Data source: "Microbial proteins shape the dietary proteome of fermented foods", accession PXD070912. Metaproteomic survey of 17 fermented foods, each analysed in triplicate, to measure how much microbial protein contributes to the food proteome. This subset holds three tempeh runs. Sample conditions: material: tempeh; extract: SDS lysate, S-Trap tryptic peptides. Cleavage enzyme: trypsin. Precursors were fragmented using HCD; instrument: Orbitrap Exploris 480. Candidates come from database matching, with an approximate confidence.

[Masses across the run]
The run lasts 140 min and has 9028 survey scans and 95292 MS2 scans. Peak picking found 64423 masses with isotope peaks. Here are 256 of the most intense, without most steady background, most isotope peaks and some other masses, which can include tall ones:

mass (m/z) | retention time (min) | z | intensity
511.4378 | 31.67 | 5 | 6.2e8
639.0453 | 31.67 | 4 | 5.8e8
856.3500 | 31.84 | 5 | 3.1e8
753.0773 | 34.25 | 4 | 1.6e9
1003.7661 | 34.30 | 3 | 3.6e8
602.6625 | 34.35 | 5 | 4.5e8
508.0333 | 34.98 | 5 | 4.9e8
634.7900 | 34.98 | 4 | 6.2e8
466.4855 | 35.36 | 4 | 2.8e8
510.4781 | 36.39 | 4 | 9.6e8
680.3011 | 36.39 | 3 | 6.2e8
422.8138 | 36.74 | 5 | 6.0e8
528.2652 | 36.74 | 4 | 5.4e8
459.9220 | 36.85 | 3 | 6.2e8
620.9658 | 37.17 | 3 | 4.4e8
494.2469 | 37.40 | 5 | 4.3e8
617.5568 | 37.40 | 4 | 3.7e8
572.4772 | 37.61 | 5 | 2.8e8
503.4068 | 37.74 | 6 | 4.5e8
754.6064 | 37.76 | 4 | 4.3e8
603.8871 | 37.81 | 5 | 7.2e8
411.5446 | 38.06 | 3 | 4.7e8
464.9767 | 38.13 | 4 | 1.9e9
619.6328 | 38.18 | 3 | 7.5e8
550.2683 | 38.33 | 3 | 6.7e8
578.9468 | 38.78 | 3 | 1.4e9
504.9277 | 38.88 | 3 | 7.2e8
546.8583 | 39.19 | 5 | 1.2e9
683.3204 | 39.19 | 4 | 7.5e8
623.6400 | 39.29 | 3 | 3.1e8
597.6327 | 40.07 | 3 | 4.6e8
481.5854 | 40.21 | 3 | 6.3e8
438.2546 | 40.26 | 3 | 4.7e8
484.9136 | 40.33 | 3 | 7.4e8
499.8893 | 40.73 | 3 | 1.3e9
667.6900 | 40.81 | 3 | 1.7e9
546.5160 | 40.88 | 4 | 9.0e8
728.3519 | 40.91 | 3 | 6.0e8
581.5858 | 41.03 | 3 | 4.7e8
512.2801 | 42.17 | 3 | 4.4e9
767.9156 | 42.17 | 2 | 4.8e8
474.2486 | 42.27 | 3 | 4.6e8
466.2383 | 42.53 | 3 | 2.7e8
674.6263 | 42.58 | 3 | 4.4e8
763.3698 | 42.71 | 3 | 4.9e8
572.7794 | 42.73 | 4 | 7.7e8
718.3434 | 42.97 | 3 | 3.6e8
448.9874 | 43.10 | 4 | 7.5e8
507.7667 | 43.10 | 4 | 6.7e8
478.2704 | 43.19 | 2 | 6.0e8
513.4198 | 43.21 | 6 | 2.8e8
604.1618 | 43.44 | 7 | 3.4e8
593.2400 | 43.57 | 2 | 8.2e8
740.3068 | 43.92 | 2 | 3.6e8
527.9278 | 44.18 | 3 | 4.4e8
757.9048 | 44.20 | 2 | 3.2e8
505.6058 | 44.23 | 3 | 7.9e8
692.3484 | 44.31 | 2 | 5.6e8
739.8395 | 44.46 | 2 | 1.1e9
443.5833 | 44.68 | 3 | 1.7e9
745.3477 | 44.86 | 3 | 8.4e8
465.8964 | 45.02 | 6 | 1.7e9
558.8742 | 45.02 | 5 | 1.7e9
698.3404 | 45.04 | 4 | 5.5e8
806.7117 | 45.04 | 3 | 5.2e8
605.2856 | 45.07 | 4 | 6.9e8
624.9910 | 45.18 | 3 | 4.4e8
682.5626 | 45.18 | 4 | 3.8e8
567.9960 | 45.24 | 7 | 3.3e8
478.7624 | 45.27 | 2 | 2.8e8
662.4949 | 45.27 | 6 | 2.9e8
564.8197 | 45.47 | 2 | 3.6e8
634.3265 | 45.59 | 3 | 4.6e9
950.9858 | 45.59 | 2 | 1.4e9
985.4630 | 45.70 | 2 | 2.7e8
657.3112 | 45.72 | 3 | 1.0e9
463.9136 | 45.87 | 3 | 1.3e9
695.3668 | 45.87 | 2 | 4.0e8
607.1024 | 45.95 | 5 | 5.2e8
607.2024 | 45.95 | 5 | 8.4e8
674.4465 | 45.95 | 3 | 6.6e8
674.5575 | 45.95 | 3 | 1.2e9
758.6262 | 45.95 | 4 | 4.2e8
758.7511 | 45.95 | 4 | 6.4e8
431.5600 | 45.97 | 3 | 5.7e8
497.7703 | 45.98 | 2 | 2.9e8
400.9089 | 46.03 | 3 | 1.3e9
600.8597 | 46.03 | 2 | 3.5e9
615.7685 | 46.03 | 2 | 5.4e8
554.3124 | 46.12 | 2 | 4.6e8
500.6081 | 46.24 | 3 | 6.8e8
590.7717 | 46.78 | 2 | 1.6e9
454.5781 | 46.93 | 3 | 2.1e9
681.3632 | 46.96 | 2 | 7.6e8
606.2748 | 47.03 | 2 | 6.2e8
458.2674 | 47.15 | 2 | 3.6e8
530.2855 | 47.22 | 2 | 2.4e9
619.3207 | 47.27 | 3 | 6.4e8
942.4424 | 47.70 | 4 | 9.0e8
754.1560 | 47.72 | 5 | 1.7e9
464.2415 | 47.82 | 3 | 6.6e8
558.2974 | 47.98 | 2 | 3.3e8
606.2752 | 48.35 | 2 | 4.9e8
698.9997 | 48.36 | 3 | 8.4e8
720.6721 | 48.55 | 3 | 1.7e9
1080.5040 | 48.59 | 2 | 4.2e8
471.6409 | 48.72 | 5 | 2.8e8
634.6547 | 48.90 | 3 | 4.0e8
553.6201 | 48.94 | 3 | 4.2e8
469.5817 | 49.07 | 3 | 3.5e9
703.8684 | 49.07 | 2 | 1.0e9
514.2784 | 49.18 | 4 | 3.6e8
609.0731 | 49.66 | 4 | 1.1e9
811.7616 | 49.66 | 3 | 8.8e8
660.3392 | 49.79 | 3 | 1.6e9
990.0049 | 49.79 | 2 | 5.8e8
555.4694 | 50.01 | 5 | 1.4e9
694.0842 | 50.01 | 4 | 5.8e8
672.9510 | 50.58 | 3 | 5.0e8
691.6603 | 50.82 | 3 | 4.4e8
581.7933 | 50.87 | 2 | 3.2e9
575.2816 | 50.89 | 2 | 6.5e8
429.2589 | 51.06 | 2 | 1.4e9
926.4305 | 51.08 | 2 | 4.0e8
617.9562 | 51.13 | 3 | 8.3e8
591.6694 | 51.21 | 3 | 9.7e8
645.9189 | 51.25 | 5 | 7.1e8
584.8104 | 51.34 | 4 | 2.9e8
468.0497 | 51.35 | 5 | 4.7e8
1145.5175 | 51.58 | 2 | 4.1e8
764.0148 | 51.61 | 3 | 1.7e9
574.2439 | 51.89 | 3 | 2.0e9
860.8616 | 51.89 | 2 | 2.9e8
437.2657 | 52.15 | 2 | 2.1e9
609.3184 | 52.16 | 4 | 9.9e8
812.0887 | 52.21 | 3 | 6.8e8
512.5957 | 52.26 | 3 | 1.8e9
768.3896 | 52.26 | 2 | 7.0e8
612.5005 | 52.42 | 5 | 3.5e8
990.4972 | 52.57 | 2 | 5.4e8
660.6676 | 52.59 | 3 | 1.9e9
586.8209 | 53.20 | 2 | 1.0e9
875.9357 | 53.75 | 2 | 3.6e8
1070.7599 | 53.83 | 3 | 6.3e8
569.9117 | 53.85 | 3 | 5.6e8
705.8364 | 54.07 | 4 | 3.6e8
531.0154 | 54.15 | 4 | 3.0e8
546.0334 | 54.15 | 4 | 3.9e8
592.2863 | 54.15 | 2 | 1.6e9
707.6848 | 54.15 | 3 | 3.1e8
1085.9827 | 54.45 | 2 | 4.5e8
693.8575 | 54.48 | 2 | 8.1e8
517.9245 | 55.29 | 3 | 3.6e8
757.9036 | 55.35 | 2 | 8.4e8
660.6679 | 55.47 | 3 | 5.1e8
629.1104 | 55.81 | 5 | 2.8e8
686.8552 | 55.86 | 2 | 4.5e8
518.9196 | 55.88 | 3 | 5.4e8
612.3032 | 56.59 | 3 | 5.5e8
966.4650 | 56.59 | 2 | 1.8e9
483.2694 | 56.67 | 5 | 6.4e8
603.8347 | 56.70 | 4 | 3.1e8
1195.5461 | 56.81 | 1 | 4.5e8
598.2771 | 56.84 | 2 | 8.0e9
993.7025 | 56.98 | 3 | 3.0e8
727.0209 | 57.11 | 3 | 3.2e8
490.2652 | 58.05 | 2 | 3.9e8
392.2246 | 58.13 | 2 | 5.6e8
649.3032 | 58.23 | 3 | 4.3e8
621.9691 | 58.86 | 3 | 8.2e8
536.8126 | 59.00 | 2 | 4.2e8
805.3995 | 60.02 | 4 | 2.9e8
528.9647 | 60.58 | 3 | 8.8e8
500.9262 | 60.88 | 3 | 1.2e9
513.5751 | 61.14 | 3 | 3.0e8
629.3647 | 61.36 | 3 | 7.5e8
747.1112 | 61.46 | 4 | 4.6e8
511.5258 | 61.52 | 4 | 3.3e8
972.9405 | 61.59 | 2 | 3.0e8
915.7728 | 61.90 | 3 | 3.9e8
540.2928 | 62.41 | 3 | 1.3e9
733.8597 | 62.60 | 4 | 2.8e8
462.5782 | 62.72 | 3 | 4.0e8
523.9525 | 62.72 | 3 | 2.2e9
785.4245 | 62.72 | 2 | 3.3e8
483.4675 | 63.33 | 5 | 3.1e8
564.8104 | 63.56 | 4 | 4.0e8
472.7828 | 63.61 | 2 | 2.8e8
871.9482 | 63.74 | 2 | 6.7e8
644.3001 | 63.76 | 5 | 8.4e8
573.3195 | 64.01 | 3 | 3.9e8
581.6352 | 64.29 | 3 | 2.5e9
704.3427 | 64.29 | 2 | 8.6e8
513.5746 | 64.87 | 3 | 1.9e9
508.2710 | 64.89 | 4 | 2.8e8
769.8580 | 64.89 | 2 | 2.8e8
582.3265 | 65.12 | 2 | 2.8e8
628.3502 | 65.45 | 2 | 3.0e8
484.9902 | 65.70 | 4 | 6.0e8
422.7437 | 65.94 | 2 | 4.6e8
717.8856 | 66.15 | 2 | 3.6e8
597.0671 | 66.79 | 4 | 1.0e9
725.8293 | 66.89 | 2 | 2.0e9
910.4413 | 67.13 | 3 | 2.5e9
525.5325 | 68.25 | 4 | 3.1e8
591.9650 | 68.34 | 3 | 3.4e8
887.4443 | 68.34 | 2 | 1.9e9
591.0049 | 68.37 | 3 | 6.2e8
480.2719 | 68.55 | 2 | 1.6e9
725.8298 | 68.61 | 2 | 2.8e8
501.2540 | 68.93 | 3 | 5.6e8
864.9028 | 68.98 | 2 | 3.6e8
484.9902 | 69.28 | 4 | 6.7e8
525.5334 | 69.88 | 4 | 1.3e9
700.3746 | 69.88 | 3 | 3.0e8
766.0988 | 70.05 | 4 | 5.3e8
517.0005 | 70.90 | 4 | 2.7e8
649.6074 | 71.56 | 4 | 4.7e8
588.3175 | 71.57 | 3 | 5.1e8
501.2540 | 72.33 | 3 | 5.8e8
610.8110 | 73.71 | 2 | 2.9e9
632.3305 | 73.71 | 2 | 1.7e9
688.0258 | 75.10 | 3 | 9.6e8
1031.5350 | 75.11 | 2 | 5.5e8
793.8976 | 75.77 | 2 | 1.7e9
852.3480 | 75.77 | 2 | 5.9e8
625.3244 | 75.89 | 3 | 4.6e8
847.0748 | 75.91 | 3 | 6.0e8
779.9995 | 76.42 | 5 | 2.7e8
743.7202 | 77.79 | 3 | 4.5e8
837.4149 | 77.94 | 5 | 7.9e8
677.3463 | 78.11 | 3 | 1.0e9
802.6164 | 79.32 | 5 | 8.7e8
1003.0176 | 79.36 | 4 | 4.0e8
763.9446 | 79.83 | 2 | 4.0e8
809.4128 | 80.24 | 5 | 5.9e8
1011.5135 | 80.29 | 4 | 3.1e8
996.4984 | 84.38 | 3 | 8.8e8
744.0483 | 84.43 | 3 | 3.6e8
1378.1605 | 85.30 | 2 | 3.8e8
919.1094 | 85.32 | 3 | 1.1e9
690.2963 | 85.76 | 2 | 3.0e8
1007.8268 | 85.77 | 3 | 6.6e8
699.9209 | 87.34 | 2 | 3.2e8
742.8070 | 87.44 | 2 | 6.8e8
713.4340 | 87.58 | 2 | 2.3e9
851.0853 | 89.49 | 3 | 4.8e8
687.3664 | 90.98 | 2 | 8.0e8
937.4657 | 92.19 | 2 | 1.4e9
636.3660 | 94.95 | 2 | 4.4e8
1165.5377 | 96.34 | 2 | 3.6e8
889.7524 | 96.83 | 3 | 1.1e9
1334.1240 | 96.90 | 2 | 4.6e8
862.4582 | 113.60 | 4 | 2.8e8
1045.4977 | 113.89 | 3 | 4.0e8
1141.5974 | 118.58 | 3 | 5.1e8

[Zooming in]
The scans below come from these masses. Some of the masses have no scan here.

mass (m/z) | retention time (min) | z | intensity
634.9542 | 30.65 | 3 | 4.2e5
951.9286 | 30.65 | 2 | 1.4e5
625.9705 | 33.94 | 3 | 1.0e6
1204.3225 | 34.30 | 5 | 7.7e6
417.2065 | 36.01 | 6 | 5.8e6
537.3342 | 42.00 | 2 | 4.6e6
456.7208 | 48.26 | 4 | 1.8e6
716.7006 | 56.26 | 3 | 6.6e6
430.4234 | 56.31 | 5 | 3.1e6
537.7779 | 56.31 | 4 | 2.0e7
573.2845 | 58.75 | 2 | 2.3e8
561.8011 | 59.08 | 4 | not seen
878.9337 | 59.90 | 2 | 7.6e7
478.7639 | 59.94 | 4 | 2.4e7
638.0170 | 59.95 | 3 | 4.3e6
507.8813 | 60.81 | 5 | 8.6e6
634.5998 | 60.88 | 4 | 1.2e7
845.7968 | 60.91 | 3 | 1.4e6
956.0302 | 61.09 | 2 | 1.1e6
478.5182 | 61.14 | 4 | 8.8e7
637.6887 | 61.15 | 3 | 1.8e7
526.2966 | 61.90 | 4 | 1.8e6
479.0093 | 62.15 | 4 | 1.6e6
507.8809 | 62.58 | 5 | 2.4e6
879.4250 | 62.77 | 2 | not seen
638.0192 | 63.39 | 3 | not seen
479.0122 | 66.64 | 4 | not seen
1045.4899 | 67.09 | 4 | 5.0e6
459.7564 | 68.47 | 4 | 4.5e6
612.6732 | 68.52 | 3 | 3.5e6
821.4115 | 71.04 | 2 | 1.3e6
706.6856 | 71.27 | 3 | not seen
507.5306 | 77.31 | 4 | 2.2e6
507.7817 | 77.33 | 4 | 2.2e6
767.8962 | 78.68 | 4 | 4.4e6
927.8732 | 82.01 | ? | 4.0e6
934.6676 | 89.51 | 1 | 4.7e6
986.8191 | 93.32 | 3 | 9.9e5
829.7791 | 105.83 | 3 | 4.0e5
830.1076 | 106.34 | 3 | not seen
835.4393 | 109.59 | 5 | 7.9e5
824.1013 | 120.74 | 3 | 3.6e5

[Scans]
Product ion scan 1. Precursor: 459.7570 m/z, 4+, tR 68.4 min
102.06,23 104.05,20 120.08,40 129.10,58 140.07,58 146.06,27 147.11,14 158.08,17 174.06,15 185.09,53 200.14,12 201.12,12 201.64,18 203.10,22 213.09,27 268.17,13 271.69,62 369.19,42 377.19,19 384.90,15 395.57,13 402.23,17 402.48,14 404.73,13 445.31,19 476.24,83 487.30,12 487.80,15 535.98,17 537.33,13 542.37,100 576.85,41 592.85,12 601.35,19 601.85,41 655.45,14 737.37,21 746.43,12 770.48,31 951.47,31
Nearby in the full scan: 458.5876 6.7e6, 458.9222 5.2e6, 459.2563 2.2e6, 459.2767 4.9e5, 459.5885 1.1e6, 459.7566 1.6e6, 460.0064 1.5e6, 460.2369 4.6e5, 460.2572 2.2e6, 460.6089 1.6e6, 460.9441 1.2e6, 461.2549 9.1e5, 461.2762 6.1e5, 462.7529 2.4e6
Ion assignments:
a1+: 102.06
Imm-F: 120.08
y1-H2O+: 129.10
y1+: 147.11
a2+: 203.10
b2-H2O+: 213.09
int LPG: 268.17
y5++: 271.69
int PAAH: 377.19
y15++++: 402.23
y15++++ iso1: 402.48
y4+: 445.31
y15+++: 535.98
y5+: 542.37
y6+: 655.45
y14-NH3++: 746.43
y7+: 770.48
Candidates, best first: {"ETPAAHVFNVDLPGLKK": 0.90}

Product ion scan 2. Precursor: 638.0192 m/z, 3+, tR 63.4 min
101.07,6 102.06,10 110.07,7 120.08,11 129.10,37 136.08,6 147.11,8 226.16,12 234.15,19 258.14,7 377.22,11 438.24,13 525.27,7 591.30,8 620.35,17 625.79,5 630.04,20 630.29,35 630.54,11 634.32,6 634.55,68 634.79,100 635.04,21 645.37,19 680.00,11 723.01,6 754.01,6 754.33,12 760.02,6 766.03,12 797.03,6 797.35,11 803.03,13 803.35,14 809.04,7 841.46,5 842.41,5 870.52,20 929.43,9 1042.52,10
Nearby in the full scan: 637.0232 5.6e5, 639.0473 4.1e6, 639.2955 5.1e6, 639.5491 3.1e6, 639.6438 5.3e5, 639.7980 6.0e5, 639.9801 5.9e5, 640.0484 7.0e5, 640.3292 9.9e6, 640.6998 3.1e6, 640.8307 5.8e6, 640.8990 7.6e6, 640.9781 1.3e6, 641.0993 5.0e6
Ion assignments:
Imm-E: 102.06
b2-NH3++: 120.08
Imm-Y: 136.08
y5+: 645.37
b7+: 842.41
y7+: 870.52
b8+: 929.43
b9+: 1042.52
Candidates, best first: {"VRNDLEN[Deamidated]SLPKPYLPR": 0.30, "VRN[Deamidated]DLENSLPKPYLPR": 0.30}

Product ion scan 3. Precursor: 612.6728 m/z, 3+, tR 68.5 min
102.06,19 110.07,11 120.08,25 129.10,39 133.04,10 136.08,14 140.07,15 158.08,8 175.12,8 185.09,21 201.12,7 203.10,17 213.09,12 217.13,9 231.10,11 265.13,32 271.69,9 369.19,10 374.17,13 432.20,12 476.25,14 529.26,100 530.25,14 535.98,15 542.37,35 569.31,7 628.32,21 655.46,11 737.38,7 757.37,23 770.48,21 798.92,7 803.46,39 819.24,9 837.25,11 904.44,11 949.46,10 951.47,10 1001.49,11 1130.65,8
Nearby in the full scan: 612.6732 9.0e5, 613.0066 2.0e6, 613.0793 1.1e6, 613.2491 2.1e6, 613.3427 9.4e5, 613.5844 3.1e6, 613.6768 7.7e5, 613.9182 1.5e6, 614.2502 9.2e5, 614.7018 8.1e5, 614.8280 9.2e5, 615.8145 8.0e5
Same neutral mass as scan 1, in a different charge state and at about the same time. The peaks in common include scan 1's y5+, y5++, y6+, y7+ and y15+++.
Ion assignments:
a1+: 102.06
Imm-H: 110.07
Imm-F: 120.08
y1-H2O+: 129.10
a2+: 203.10
b2-H2O+: 213.09
b2+: 231.10
y5++: 271.69
y15+++: 535.98
y5+: 542.37
y6+: 655.46
y7+: 770.48
y15++: 803.46
b9-H2O+: 949.46
y10+: 1130.65
Candidates, best first: {"ETPAAHVFNVDLPGLKK": 0.90}

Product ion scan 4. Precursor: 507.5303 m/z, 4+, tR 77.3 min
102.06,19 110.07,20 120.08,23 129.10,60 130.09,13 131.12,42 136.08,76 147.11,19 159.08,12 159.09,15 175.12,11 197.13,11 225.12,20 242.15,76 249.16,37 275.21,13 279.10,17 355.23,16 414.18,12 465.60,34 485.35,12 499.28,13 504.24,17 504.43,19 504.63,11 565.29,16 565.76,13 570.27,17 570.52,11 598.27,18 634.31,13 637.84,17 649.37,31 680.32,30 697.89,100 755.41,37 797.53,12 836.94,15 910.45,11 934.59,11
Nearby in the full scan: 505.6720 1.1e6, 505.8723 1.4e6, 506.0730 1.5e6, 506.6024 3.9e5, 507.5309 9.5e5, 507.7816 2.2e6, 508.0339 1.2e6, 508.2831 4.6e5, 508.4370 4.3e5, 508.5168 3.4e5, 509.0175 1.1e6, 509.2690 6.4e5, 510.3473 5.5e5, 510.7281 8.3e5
Ion assignments:
Imm-E: 102.06
Imm-H: 110.07
Imm-F: 120.08
y1-H2O+: 129.10
y1-NH3+: 130.09
Imm-Y: 136.08
y1+: 147.11
b2-NH3+: 225.12
b2+: 242.15
y2+: 275.21
int YD: 279.10
b3+: 355.23
int EFH: 414.18
y12+++: 465.60
y4+: 485.35
int PSEFH: 598.27
y11++: 649.37
y12++: 697.89
y13++: 755.41
y14++: 836.94
y8+: 934.59
Candidates, best first: {"LQLYDPSEFHVVNPLKK": 0.99}

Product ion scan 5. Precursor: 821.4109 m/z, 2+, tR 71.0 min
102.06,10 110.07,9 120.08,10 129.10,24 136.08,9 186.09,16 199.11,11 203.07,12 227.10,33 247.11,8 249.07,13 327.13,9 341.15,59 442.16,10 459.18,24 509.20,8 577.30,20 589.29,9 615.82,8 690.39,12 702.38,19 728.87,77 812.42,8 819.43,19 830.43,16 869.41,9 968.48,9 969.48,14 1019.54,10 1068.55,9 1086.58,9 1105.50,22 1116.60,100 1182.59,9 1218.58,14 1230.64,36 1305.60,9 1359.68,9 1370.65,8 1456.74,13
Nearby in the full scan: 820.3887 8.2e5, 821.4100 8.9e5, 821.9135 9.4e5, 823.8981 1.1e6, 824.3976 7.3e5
Ion assignments:
Imm-E: 102.06
Imm-F: 120.08
y1-H2O+: 129.10
b2+: 186.09
int PE-CO: 199.11
int PE: 227.10
int NPE: 341.15
b5-NH3+: 509.20
y5+: 577.30
y11++: 615.82
y6+: 690.39
y13++: 728.87
y7+: 819.43
y9+: 1019.54
y10+: 1116.60
y11+: 1230.64
y12+: 1359.68
y13+: 1456.74
Candidates, best first: {"ANPENPSIELGPEFK": 0.99}

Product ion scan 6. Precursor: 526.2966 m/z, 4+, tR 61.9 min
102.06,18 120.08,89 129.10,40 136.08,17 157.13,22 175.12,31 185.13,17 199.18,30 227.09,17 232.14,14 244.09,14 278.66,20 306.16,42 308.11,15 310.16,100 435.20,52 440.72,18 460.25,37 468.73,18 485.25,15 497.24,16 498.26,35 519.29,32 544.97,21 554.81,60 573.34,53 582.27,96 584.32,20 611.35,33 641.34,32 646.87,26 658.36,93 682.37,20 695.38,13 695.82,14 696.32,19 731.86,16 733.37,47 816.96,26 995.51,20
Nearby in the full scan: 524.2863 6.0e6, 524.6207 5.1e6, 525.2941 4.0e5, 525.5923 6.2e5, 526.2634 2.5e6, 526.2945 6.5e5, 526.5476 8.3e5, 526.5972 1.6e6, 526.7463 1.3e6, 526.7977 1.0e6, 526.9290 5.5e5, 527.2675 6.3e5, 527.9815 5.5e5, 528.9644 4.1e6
Ion assignments:
Imm-E: 102.06
Imm-Y: 136.08
y1+: 175.12
a2+: 199.18
y9++: 519.29
y16+++: 544.97
y10++: 554.81
y11++: 611.35
y12++: 646.87
y16++: 816.96
Candidates, best first: {"IINEPTAAAIAYGLDKKASR": 0.90}

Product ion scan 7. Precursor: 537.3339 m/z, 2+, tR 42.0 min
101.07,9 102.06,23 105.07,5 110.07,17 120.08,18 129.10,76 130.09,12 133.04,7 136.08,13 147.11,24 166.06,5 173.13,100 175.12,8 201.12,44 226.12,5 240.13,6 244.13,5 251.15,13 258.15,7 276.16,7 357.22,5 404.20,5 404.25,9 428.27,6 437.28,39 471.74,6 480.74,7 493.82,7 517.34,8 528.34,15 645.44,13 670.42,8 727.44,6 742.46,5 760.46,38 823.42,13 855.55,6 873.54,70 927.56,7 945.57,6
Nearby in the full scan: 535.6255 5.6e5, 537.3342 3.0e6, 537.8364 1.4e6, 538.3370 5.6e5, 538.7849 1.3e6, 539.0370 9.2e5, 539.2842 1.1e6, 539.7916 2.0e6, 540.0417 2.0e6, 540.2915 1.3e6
Ion assignments:
Imm-E: 102.06
y1-H2O+: 129.10
y1-NH3+: 130.09
y1+: 147.11
a2+: 173.13
b2+: 201.12
int DK: 244.13
y2-H2O+: 258.15
y2+: 276.16
int IDK: 357.22
y3+: 404.25
y7-H2O++: 428.27
y7++: 437.28
y8++: 493.82
y4+: 517.34
p-H2O++: 528.34
y5+: 645.44
b6+: 670.42
y6-H2O+: 742.46
y6+: 760.46
y7+: 873.54
b8+: 927.56
Candidates, best first: {"SIIDKIKEK": 0.99}

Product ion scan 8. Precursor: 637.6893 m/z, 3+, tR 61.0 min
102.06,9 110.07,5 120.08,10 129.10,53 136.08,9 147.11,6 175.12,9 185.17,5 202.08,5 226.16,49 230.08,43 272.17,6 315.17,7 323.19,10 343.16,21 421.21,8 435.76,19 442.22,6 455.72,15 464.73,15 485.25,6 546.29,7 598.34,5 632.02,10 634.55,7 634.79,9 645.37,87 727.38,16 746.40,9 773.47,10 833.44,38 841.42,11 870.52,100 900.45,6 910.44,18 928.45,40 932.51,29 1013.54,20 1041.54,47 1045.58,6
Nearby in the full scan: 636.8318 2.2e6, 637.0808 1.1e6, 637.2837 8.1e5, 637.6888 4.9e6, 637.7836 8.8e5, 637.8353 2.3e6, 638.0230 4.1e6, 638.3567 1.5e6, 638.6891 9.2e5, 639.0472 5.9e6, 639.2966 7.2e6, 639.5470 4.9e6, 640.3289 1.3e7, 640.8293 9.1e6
Ion assignments:
Imm-E: 102.06
b2-NH3++: 120.08
Imm-Y: 136.08
y1+: 175.12
int NS: 202.08
int PK: 226.16
y2+: 272.17
int NSL: 315.17
y5++: 323.19
b7++: 421.21
y7++: 435.76
b8-H2O++: 455.72
b8++: 464.73
b4+: 485.25
b5+: 598.34
p-NH3+++: 632.02
y5+: 645.37
b6+: 727.38
y6+: 773.47
b7+: 841.42
y7+: 870.52
a8+: 900.45
b8-H2O+: 910.44
b8+: 928.45
a9+: 1013.54
b9+: 1041.54
Candidates, best first: {"VRNDLENSLPKPYLPR": 0.99}
Another precursor seems to contribute: DNIVSSLDNVAK (2+), giving y1+ 147.11, b2+ 230.08, b3+ 343.16, y5+ 546.29, y7+ 746.40, y8+ 833.44, y9+ 932.51

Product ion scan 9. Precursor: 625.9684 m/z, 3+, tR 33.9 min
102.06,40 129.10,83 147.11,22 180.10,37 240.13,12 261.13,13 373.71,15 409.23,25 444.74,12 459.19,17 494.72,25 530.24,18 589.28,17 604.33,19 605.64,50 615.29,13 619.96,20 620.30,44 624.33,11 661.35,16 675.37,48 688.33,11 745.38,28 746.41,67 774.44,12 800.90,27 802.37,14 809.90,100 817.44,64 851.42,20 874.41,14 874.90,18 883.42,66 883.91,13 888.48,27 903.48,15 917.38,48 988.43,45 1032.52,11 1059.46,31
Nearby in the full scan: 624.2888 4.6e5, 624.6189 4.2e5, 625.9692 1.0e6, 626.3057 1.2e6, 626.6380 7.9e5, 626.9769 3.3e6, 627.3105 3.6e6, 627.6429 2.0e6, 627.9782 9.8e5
Ion assignments:
Imm-E: 102.06
y1-H2O+: 129.10
y1+: 147.11
b3++: 180.10
b2-H2O+: 240.13
y7++: 373.71
y8++: 409.23
y9++: 444.74
b9++: 459.19
b10++: 494.72
b11++: 530.24
y5+: 604.33
p-NH3+++: 620.30
y6+: 675.37
y7+: 746.41
y8+: 817.44
y18++: 874.41
y18++ iso1: 874.90
y9+: 888.48
b9+: 917.38
b10+: 988.43
b11+: 1059.46
Candidates, best first: {"KETAEEGGDAAAAAEEAKK": 0.99}

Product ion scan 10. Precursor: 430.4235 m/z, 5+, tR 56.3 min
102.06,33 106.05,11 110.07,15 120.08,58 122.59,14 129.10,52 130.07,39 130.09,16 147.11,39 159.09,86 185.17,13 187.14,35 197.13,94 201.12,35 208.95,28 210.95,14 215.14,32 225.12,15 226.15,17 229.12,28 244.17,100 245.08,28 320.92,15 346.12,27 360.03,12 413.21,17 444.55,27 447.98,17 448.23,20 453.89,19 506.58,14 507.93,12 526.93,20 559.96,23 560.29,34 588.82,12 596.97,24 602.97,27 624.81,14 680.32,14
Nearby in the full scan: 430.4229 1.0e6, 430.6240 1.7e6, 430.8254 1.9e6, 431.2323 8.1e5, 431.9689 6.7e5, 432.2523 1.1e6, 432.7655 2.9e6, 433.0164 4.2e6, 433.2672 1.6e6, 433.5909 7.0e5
Ion assignments:
a1+: 102.06
Imm-H: 110.07
y2++: 122.59
y1-H2O+: 129.10
y1-NH3+: 130.09
y1+: 147.11
Imm-W: 159.09
a2+: 215.14
b2-H2O+: 225.12
y2-H2O+: 226.15
y2+: 244.17
y12+++: 507.93
y13+++: 526.93
y14+++: 559.96
y14+++ iso1: 560.29
y15+++: 602.97
Candidates, best first: {"ELVEVGHGDKKNEPWWPK": 0.90}

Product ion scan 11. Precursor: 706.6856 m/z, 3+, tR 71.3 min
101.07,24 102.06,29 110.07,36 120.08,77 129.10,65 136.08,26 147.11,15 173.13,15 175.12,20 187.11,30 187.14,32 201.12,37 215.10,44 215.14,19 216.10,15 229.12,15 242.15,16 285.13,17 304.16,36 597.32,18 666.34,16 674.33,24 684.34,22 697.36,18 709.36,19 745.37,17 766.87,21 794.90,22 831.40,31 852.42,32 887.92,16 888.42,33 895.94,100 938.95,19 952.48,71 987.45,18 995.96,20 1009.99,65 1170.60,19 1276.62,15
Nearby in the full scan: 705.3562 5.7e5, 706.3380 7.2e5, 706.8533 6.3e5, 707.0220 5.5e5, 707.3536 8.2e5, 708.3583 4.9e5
Ion assignments:
Imm-F: 120.08
y1-H2O+: 129.10
Imm-Y: 136.08
y1+: 147.11
a2+: 187.11
y2-NH3+: 201.12
b2+: 215.10
int DI: 229.12
b12++: 674.33
y12++: 745.37
y13++: 794.90
y14++: 852.42
y15++: 895.94
y16++: 952.48
y17++: 1009.99
y10+: 1276.62
Candidates, best first: {"VDISDVNVDKFDDKYFAK": 0.99}

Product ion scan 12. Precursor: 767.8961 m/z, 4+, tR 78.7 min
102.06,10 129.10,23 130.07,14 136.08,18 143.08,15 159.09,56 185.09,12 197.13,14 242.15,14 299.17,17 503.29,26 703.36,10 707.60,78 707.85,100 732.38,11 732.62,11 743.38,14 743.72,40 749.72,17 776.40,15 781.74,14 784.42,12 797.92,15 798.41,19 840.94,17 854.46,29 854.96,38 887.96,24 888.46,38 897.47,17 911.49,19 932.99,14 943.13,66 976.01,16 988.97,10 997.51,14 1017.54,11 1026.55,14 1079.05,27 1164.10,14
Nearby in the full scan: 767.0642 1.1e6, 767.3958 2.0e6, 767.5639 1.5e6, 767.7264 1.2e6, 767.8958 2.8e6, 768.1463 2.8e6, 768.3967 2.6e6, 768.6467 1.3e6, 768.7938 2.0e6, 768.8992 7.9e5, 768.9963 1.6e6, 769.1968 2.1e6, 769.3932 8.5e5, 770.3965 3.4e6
Ion assignments:
Imm-E: 102.06
y1-H2O+: 129.10
Imm-Y: 136.08
b2+: 143.08
b3+: 242.15
y29++++: 732.38
y29++++ iso1: 732.62
y15++: 776.40
y16++: 840.94
y17-H2O++: 888.46
y17++: 897.47
y18++: 932.99
y28+++: 943.13
y19++: 997.51
y20++: 1079.05
y22++: 1164.10
Candidates, best first: {"AAVPSGASTGIYEALELRDGGSDYLGKGVSK": 0.90}

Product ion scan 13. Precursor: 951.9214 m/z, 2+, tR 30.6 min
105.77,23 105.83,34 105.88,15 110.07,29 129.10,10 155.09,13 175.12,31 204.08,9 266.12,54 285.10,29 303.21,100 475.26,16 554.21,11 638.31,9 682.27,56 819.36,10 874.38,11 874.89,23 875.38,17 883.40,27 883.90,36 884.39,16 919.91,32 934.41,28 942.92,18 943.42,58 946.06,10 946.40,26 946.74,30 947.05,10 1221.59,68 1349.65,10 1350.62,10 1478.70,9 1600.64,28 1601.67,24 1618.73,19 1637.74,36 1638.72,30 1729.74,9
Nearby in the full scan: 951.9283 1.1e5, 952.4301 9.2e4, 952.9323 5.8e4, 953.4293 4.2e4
Ion assignments:
Imm-H: 110.07
y1+: 175.12
b2+: 266.12
y2+: 303.21
y4+: 475.26
b4+: 554.21
b5+: 682.27
y13++: 819.36
y14-NH3++: 874.89
y14++: 883.40
y14++ iso1: 883.90
p-H2O++: 942.92
p-NH3++: 943.42
y10+: 1221.59
y11+: 1349.65
b13+: 1600.64
y13+: 1637.74
Candidates, best first: {"HQC[Carbamidomethyl]QQPQQYTEGDKR": 0.90}

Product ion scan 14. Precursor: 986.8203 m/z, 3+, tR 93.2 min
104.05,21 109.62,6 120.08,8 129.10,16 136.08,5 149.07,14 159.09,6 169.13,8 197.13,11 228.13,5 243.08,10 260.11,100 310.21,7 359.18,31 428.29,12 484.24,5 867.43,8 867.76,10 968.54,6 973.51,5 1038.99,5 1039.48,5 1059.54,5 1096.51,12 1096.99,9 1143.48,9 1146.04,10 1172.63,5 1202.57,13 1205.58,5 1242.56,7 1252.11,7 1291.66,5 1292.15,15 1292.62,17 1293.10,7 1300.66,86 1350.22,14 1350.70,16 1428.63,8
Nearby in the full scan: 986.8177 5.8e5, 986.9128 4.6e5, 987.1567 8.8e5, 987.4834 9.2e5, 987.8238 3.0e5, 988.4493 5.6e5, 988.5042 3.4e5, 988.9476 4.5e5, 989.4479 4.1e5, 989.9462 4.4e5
Ion assignments:
Imm-M: 104.05
y1-H2O+: 129.10
Imm-Y: 136.08
Imm-W: 159.09
int VP-CO: 169.13
int VP: 197.13
int QV: 228.13
b2-NH3+: 243.08
b2+: 260.11
int PVL: 310.21
b3+: 359.18
y4+: 484.24
y22+++: 867.43
y17++: 1038.99
y18++: 1096.51
y9+: 1143.48
y19++: 1146.04
y20++: 1202.57
y10+: 1242.56
y21++: 1252.11
y22-H2O++: 1291.66
y22-NH3++: 1292.15
y22++: 1300.66
y11+: 1428.63
Candidates, best first: {"MQVPVLVDLNGNHLWVNC[Carbamidomethyl]EQQYSSK": 0.90}

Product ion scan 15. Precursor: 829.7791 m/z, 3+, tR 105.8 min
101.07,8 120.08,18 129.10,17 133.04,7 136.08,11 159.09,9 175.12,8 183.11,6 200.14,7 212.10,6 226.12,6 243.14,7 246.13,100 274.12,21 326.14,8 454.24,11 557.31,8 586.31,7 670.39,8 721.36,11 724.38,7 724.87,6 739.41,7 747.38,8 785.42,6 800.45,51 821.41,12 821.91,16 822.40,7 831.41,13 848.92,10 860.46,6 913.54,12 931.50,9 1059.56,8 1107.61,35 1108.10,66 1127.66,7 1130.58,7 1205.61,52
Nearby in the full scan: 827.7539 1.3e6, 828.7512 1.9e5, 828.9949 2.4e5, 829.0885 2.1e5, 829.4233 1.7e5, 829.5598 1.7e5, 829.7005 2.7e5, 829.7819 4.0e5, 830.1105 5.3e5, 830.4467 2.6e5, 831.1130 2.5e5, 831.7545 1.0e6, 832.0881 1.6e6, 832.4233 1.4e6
Ion assignments:
Imm-Q: 101.07
Imm-F: 120.08
y1-H2O+: 129.10
a1+: 133.04
a2+: 246.13
b2+: 274.12
int PFAQL: 557.31
int PFAQLL: 670.39
y7+: 800.45
y8+: 913.54
y20++: 1107.61
y10+: 1127.66
Candidates, best first: {"C[Carbamidomethyl]IPFAQLLDSSQTLLPADELKK": 0.60}

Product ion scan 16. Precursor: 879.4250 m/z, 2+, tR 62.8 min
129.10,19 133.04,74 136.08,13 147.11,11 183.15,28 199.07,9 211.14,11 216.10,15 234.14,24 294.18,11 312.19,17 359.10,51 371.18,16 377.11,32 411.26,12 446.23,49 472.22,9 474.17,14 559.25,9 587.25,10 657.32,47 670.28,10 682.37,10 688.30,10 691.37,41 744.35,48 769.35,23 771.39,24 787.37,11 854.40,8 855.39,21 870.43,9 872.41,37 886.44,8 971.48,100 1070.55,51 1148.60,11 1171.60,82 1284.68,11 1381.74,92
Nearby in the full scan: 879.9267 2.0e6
Ion assignments:
y1-H2O+: 129.10
Imm-C(cam): 133.04
y1+: 147.11
int PI-CO: 183.15
b2-H2O+: 199.07
int PI: 211.14
int QS: 216.10
y2+: 234.14
int PIT-H2O: 294.18
int PIT: 312.19
b3-H2O+: 359.10
int C[Carbamidomethyl]PI: 371.18
b3+: 377.11
int PITV: 411.26
y4+: 446.23
int TC[Carbamidomethyl]PI: 472.22
b4+: 474.17
a5+: 559.25
b5+: 587.25
y6+: 657.32
y13-H2O++: 682.37
b6+: 688.30
y13++: 691.37
y7+: 744.35
b7-H2O+: 769.35
y14++: 771.39
b7+: 787.37
y8-H2O+: 854.40
y8-NH3+: 855.39
y8+: 872.41
b8+: 886.44
y9+: 971.48
y10+: 1070.55
y11+: 1171.60
y12+: 1284.68
y13+: 1381.74
Candidates, best first: {"DTC[Carbamidomethyl]PITVVQSPNPN[Deamidated]SK": 0.95}

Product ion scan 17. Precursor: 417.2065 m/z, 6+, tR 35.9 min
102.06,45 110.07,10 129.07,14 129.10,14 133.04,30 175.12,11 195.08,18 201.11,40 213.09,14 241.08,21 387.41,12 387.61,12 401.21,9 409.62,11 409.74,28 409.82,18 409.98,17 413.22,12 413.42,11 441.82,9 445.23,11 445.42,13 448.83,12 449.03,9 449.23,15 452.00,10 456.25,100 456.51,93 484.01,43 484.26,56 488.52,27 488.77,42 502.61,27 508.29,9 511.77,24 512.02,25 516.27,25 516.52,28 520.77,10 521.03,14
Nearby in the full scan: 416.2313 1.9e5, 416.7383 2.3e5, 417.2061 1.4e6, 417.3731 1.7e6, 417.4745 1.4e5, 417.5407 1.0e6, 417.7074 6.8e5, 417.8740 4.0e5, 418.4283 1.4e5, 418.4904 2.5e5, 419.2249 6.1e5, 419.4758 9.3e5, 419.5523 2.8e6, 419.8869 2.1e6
Ion assignments:
a1+: 102.06
Imm-H: 110.07
Imm-C(cam): 133.04
y1+: 175.12
y3++: 201.11
b2-H2O+: 241.08
y3+: 401.21
y12+++: 508.29
Candidates, best first: {"EEC[Carbamidomethyl]EEGEIPRPRPRPQHPER": 0.60}

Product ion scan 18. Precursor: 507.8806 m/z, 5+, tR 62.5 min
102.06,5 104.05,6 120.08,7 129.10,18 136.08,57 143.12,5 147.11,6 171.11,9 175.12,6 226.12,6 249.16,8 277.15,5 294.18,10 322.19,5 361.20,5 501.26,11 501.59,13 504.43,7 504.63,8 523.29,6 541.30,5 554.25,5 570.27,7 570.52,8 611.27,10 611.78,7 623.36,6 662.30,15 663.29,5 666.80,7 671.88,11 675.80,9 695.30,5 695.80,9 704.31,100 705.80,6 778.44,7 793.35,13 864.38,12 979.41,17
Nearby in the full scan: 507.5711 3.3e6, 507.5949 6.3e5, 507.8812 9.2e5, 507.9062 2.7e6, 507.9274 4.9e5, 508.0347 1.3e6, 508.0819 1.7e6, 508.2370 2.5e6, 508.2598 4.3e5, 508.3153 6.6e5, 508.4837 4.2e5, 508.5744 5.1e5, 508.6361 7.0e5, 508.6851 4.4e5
Ion assignments:
y1-H2O+: 129.10
Imm-Y: 136.08
y1+: 147.11
int PAG: 226.12
b6-H2O+: 523.29
b6+: 541.30
y10++: 623.36
y11++: 671.88
y13++: 778.44
Candidates, best first: {"IPAGTTYYLVNPHDHQNLKIIK": 0.60}

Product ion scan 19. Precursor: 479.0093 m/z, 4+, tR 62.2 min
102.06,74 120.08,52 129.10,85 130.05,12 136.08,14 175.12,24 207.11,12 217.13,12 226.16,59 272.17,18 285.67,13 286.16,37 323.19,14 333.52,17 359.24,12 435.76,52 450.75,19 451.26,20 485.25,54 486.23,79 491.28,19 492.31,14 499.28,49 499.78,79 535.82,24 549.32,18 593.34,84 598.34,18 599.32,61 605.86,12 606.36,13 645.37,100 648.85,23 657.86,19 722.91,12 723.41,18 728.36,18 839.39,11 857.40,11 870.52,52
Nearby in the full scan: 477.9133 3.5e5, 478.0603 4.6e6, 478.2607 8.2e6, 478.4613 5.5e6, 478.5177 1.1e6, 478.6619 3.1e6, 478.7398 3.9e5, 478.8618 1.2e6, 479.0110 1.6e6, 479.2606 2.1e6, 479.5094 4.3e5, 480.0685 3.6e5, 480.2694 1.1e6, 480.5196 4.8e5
Compared with scan 8, this peptide measures about 1.96 Da heavier. The peaks in common include scan 8's y1+, y2+, y5+, y5++, y7+ and y7++.
Ion assignments:
Imm-E: 102.06
b2-NH3++: 120.08
Imm-Y: 136.08
y1+: 175.12
int PK: 226.16
y2+: 272.17
y5++: 323.19
y7++: 435.76
b4+: 486.23
y8++: 492.31
y9++: 535.82
y10++: 593.34
b5+: 599.32
y5+: 645.37
y11-H2O++: 648.85
y11++: 657.86
b6+: 728.36
y7+: 870.52
Candidates, best first: {"VRN[Deamidated]DLEN[Deamidated]SLPKPYLPR": 0.95}

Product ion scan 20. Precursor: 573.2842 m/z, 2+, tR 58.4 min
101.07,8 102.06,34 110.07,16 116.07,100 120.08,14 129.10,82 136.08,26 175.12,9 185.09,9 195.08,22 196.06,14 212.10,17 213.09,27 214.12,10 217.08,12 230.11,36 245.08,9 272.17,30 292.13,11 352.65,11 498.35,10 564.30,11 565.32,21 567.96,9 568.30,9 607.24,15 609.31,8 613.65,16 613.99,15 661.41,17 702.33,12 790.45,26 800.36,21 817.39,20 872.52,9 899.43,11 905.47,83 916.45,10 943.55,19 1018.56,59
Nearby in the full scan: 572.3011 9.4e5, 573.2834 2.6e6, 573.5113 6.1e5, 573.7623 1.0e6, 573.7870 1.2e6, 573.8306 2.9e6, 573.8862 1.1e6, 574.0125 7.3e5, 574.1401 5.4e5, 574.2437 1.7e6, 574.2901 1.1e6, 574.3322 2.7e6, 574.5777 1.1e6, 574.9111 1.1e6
Ion assignments:
Imm-Q: 101.07
y1+: 116.07
Imm-Y: 136.08
y2-H2O+: 212.10
y2-NH3+: 213.09
y2+: 230.11
b2+: 292.13
b6+: 607.24
b8-NH3+: 800.36
b8+: 817.39
b9-NH3+: 899.43
b9+: 916.45
Candidates, best first: {"YQGNSGPLVNP": 0.99}

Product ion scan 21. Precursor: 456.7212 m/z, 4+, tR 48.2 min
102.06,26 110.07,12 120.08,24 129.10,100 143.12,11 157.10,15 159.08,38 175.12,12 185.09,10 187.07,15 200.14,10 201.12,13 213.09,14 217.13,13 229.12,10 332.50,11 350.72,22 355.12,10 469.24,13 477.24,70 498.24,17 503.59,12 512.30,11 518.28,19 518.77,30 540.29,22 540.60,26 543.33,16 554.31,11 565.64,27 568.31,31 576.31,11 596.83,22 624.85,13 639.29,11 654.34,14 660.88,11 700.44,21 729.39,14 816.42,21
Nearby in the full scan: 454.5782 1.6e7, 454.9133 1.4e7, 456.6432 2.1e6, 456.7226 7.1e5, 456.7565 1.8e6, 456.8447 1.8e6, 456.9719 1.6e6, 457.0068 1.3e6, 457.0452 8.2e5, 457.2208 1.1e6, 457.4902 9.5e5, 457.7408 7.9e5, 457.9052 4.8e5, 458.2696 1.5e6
Ion assignments:
Imm-E: 102.06
Imm-H: 110.07
Imm-F: 120.08
a2+: 159.08
y1+: 175.12
b2+: 187.07
y8+++: 332.50
y8++: 498.24
y12+++: 503.59
y5+: 639.29
Candidates, best first: {"DAEFKTHPMKFMEGR": 0.90}

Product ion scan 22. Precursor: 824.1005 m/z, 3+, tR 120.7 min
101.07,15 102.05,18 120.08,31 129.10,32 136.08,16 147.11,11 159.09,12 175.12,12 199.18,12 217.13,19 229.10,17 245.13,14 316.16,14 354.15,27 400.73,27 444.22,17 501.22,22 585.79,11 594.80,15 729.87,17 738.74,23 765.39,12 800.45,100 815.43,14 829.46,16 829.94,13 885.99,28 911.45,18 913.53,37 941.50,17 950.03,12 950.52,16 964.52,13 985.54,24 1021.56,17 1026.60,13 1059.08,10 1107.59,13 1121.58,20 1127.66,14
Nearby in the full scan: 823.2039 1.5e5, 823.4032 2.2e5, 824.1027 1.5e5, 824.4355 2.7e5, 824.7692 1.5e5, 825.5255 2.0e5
Ion assignments:
Imm-Q: 101.07
Imm-E: 102.05
Imm-F: 120.08
y1-H2O+: 129.10
y1+: 147.11
int PF-CO: 217.13
a2+: 229.10
int PF: 245.13
int PFA: 316.16
b3+: 354.15
y7++: 400.73
int PFAQ: 444.22
b4+: 501.22
y20+++: 738.74
y7+: 800.45
y15++: 829.46
y16++: 885.99
y8+: 913.53
y17-NH3++: 941.50
y17++: 950.03
y18++: 985.54
y9+: 1026.60
y19++: 1059.08
y20++: 1107.59
y10+: 1127.66
Candidates, best first: {"C[Pyro-carbamidomethyl]IPFAQLLDSSQTLLPADELKK": 0.75}

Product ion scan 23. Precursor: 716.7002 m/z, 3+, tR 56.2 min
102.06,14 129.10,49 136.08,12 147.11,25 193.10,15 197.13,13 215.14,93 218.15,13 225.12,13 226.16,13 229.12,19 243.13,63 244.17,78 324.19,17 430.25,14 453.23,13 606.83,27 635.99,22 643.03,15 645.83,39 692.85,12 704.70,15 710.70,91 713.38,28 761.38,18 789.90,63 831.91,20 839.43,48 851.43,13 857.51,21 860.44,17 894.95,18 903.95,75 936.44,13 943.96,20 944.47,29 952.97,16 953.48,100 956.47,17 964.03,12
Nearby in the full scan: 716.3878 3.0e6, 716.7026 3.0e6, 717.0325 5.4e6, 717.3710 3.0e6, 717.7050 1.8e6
Ion assignments:
a1+: 102.06
y1-H2O+: 129.10
y1+: 147.11
a2+: 215.14
b2-H2O+: 225.12
y2-H2O+: 226.16
int VE: 229.12
b2+: 243.13
y2+: 244.17
b3-H2O+: 324.19
y3+: 430.25
b4-H2O+: 453.23
y9++: 606.83
y16+++: 635.99
y11++: 692.85
p-H2O+++: 710.70
y5+: 713.38
y12++: 761.38
y13++: 789.90
y14++: 839.43
y15-H2O++: 894.95
y15++: 903.95
b9+: 936.44
b16-H2O++: 943.96
b16-H2O++ iso1: 944.47
b16++: 952.97
y16++: 953.48
y7+: 956.47
Candidates, best first: {"ELVEVGHGDKKNEPWWPK": 0.99}

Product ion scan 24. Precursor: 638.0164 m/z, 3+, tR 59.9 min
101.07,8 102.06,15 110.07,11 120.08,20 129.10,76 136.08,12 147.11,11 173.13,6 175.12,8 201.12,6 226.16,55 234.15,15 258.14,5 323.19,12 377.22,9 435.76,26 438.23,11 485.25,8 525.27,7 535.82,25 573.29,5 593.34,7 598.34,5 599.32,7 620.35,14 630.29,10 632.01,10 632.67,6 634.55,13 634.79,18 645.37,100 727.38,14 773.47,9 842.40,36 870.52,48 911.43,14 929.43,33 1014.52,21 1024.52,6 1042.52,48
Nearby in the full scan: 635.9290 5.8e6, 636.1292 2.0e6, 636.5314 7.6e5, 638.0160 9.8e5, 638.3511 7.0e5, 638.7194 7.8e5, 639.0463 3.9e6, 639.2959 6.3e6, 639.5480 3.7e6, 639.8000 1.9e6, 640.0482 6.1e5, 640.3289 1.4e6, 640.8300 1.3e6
Against scan 19, the neutral mass is about 0.98 Da lighter. Recurring here: that scan's y1+, y5+, y5++, y7+, y7++, y9++ and y10++. Shifted by that mass: that scan's b4+ to 485.25, b5+ to 598.34, b6+ to 727.38.
Ion assignments:
Imm-E: 102.06
b2-NH3++: 120.08
Imm-Y: 136.08
int SL-CO: 173.13
y1+: 175.12
int SL: 201.12
int PK: 226.16
y5++: 323.19
y7++: 435.76
b4+: 485.25
y9++: 535.82
y10++: 593.34
b5+: 598.34
p-H2O+++: 632.01
y5+: 645.37
b6+: 727.38
y6+: 773.47
b7+: 842.40
y7+: 870.52
b8-H2O+: 911.43
b8+: 929.43
a9+: 1014.52
b9-H2O+: 1024.52
b9+: 1042.52
Candidates, best first: {"VRNDLEN[Deamidated]SLPKPYLPR": 0.99}

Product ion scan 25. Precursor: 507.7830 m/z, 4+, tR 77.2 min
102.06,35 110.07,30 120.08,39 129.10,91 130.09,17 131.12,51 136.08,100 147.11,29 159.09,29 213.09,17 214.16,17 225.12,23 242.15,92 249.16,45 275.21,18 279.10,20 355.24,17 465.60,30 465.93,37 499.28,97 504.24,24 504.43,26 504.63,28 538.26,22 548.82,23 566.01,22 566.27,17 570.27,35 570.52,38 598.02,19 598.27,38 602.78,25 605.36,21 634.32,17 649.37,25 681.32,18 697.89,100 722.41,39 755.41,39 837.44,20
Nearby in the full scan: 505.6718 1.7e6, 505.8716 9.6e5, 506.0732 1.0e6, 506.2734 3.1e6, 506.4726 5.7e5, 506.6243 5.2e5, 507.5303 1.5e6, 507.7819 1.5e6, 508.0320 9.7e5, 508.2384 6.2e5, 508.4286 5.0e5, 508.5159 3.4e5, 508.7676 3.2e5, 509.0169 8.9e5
Ion assignments:
Imm-E: 102.06
Imm-H: 110.07
Imm-F: 120.08
y1-H2O+: 129.10
y1-NH3+: 130.09
Imm-Y: 136.08
y1+: 147.11
int DP: 213.09
a2+: 214.16
b2-NH3+: 225.12
b2+: 242.15
y2+: 275.21
int YD: 279.10
b3+: 355.24
y12+++: 465.60
y12+++ iso1: 465.93
y11++: 649.37
y12++: 697.89
y13++: 755.41
Candidates, best first: {"LQLYDPSEFHVVNPLKK selected as M+1": 0.90}

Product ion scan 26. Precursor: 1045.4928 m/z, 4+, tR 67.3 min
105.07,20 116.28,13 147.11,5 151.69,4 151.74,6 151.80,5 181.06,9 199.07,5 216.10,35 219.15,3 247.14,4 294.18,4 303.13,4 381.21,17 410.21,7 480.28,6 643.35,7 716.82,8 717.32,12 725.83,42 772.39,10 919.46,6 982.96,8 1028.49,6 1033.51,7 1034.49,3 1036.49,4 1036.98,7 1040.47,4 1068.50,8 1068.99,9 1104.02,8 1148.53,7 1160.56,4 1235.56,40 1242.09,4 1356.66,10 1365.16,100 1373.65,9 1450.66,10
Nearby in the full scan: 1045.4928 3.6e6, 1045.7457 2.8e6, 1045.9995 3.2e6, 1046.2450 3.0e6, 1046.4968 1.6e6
Ion assignments: no ion series assigned
Candidates, best first: no confident match

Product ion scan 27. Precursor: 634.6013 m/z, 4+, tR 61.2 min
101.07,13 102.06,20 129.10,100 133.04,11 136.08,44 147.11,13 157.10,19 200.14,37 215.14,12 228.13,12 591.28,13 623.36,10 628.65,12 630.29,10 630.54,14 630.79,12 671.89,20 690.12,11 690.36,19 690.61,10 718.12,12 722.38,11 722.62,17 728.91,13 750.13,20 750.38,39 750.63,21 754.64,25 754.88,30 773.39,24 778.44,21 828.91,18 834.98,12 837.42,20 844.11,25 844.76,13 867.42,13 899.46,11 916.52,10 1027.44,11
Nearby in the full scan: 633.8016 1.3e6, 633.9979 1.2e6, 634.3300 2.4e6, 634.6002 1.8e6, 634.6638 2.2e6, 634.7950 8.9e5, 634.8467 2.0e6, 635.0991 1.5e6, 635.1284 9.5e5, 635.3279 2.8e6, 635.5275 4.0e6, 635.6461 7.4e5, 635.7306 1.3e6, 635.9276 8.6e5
Ion assignments:
Imm-Q: 101.07
y1-H2O+: 129.10
Imm-Y: 136.08
y1+: 147.11
int PAGTTY: 591.28
y10++: 623.36
y11++: 671.89
y12++: 728.91
y13++: 778.44
y14++: 834.98
b8+: 867.42
y15++: 916.52
Candidates, best first: {"IPAGTTYYLVNPHDHQNLKIIK": 0.90}

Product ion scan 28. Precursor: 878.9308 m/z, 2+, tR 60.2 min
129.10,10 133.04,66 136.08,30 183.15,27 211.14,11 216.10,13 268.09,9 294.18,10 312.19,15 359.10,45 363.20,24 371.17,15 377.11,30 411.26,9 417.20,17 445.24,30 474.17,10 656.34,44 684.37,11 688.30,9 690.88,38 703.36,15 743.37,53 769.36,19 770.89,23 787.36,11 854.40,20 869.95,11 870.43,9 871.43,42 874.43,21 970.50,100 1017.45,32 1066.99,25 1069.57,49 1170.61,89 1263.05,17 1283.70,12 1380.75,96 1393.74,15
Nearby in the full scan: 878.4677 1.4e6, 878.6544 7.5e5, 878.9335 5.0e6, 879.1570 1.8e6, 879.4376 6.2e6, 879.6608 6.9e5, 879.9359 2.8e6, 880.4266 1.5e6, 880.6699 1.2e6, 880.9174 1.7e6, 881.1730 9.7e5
Against scan 16, the neutral mass is about 0.99 Da lighter. Shared peaks include that scan's b3+, b4+, b6+ and b7+. Shifted by that mass: that scan's y4+ to 445.24, y6+ to 656.34, y7+ to 743.37, y8+ to 871.43, y9+ to 970.50.
Ion assignments:
y1-H2O+: 129.10
Imm-C(cam): 133.04
int PI-CO: 183.15
int PI: 211.14
int QS: 216.10
int PIT-H2O: 294.18
int PIT: 312.19
b3-H2O+: 359.10
int C[Carbamidomethyl]PI: 371.17
b3+: 377.11
int PITV: 411.26
y4+: 445.24
b4+: 474.17
y6+: 656.34
b6+: 688.30
y13++: 690.88
y7+: 743.37
b7-H2O+: 769.36
y14++: 770.89
b7+: 787.36
y8-NH3+: 854.40
y8+: 871.43
y9+: 970.50
y10+: 1069.57
y11+: 1170.61
y12+: 1283.70
y13+: 1380.75
Candidates, best first: {"DTC[Carbamidomethyl]PITVVQSPNPNSK": 0.99}

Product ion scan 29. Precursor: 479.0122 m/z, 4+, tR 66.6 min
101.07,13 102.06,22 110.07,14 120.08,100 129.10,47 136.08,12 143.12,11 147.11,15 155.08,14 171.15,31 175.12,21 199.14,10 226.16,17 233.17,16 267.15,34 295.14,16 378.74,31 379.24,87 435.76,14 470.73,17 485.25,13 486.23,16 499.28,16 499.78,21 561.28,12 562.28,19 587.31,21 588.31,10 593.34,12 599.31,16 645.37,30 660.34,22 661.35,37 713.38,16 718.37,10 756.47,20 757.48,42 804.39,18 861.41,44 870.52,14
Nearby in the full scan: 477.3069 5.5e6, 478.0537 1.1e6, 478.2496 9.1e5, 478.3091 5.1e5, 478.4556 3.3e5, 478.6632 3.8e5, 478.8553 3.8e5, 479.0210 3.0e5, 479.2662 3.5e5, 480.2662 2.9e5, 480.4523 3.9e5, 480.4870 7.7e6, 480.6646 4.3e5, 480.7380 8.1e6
Ion assignments:
Imm-E: 102.06
b2-NH3++: 120.08
Imm-Y: 136.08
y1+: 175.12
y7++: 435.76
b4+: 486.23
y10++: 593.34
b5+: 599.31
y5+: 645.37
y7+: 870.52
Candidates, best first: {"VRN[Deamidated]DLEN[Deamidated]SLPKPYLPR": 0.45, "VRNDLEN[Deamidated]SLPKPYLPR selected as M+1": 0.10, "VRN[Deamidated]DLENSLPKPYLPR selected as M+1": 0.10}

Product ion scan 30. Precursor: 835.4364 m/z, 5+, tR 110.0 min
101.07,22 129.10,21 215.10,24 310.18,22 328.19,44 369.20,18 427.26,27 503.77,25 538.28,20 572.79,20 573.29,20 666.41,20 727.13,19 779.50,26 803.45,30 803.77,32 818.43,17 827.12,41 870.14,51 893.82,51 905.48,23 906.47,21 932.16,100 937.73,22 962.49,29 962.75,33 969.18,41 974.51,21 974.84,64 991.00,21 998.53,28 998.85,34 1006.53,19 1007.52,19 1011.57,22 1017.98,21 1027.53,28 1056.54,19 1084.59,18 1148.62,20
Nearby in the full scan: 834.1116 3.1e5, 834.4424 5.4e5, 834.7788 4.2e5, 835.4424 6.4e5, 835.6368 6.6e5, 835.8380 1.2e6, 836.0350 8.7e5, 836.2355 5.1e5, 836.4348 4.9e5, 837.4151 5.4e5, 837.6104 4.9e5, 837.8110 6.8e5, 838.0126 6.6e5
Ion assignments:
Imm-Q: 101.07
b2+: 215.10
b3-H2O+: 310.18
b3+: 328.19
y3+: 369.20
b4+: 427.26
b9++: 503.77
b10-H2O++: 538.28
y6+: 666.41
y7+: 779.50
y22+++: 803.45
y23+++: 827.12
y24+++: 870.14
y25+++: 893.82
b8+: 905.48
y26+++: 932.16
y27+++: 974.84
y28+++: 998.53
b9+: 1006.53
y29+++: 1027.53
y30+++: 1056.54
Candidates, best first: {"[Acetyl]-ATLVVHNQTSSAQDAEALQQAFKGWGADDKAIIAILGHR": 0.90}

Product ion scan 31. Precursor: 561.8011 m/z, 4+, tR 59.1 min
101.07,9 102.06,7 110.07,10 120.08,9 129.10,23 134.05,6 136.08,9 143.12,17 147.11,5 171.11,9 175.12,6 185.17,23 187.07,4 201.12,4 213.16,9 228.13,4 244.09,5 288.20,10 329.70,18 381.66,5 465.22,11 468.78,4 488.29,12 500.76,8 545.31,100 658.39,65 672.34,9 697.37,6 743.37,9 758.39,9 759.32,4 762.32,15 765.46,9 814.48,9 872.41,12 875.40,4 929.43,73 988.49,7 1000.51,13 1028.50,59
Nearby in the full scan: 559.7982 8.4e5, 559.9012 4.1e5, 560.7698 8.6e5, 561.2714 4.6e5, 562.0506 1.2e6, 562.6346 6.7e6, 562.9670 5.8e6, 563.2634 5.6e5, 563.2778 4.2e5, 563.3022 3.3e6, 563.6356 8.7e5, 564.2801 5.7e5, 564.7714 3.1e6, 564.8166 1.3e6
Ion assignments:
Imm-Q: 101.07
Imm-H: 110.07
Imm-F: 120.08
y1+: 134.05
a2+: 185.17
y2-H2O+: 187.07
b2+: 213.16
y7++: 381.66
b4+: 488.29
y7+: 762.32
y8+: 875.40
y9+: 988.49
Candidates, best first: {"IVQFQSKPNTILLPHHADAD": 0.90}

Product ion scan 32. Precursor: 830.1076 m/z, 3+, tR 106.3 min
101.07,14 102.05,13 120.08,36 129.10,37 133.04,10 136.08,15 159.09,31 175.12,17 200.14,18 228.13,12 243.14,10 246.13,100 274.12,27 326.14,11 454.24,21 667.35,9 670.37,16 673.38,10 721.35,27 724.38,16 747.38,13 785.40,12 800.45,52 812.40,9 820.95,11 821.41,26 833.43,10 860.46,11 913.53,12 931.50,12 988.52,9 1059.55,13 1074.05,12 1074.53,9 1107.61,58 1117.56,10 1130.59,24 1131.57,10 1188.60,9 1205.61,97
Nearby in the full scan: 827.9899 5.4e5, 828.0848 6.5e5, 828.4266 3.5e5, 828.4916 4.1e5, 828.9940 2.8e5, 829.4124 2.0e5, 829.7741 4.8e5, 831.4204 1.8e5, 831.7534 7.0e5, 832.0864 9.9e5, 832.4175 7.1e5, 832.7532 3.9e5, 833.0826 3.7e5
Ion assignments:
Imm-Q: 101.07
Imm-E: 102.05
Imm-F: 120.08
y1-H2O+: 129.10
a1+: 133.04
a2+: 246.13
b2+: 274.12
y7+: 800.45
b7-H2O+: 812.40
y15-NH3++: 820.95
y8+: 913.53
y20++: 1107.61
Candidates, best first: {"C[Carbamidomethyl]IPFAQLLDSSQTLLPADELKK selected as M+1": 0.50}

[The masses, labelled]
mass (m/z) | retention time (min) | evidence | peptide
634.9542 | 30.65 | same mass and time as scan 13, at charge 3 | HQC[Carbamidomethyl]QQPQQYTEGDKR
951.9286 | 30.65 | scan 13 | HQC[Carbamidomethyl]QQPQQYTEGDKR
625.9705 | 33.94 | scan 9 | KETAEEGGDAAAAAEEAKK
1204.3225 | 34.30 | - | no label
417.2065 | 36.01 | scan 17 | EEC[Carbamidomethyl]EEGEIPRPRPRPQHPER (uncertain)
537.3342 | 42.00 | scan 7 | SIIDKIKEK
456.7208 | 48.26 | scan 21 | DAEFKTHPMKFMEGR
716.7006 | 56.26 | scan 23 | ELVEVGHGDKKNEPWWPK
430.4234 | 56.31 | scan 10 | ELVEVGHGDKKNEPWWPK
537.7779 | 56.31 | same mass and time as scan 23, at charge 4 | ELVEVGHGDKKNEPWWPK
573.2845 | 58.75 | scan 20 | YQGNSGPLVNP
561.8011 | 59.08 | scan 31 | IVQFQSKPNTILLPHHADAD
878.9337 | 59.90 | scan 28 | DTC[Carbamidomethyl]PITVVQSPNPNSK
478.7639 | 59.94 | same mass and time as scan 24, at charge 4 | VRNDLEN[Deamidated]SLPKPYLPR
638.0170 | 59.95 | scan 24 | VRNDLEN[Deamidated]SLPKPYLPR
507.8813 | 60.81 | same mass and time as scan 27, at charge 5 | IPAGTTYYLVNPHDHQNLKIIK
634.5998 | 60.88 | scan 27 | IPAGTTYYLVNPHDHQNLKIIK
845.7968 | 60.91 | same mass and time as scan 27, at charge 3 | IPAGTTYYLVNPHDHQNLKIIK
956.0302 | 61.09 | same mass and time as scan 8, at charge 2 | VRNDLENSLPKPYLPR
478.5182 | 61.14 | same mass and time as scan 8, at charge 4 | VRNDLENSLPKPYLPR
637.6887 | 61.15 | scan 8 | VRNDLENSLPKPYLPR
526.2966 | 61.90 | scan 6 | IINEPTAAAIAYGLDKKASR
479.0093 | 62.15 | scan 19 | VRN[Deamidated]DLEN[Deamidated]SLPKPYLPR
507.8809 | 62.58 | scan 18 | IPAGTTYYLVNPHDHQNLKIIK (uncertain)
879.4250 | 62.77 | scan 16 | DTC[Carbamidomethyl]PITVVQSPNPN[Deamidated]SK
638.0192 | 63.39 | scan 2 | VRNDLEN[Deamidated]SLPKPYLPR (only a guess)
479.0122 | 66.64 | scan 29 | VRN[Deamidated]DLEN[Deamidated]SLPKPYLPR (only a guess)
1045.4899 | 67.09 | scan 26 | no label
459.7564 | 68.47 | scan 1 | ETPAAHVFNVDLPGLKK
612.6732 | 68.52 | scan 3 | ETPAAHVFNVDLPGLKK
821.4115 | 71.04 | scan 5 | ANPENPSIELGPEFK
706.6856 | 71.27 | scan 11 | VDISDVNVDKFDDKYFAK
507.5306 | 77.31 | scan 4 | LQLYDPSEFHVVNPLKK
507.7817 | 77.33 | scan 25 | LQLYDPSEFHVVNPLKK selected as M+1
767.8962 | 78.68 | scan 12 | AAVPSGASTGIYEALELRDGGSDYLGKGVSK
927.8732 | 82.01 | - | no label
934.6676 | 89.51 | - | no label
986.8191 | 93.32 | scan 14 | MQVPVLVDLNGNHLWVNC[Carbamidomethyl]EQQYSSK
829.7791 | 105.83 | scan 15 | C[Carbamidomethyl]IPFAQLLDSSQTLLPADELKK (uncertain)
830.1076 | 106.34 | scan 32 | C[Carbamidomethyl]IPFAQLLDSSQTLLPADELKK selected as M+1 (uncertain)
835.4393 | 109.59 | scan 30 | [Acetyl]-ATLVVHNQTSSAQDAEALQQAFKGWGADDKAIIAILGHR
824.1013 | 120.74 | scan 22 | C[Pyro-carbamidomethyl]IPFAQLLDSSQTLLPADELKK (uncertain)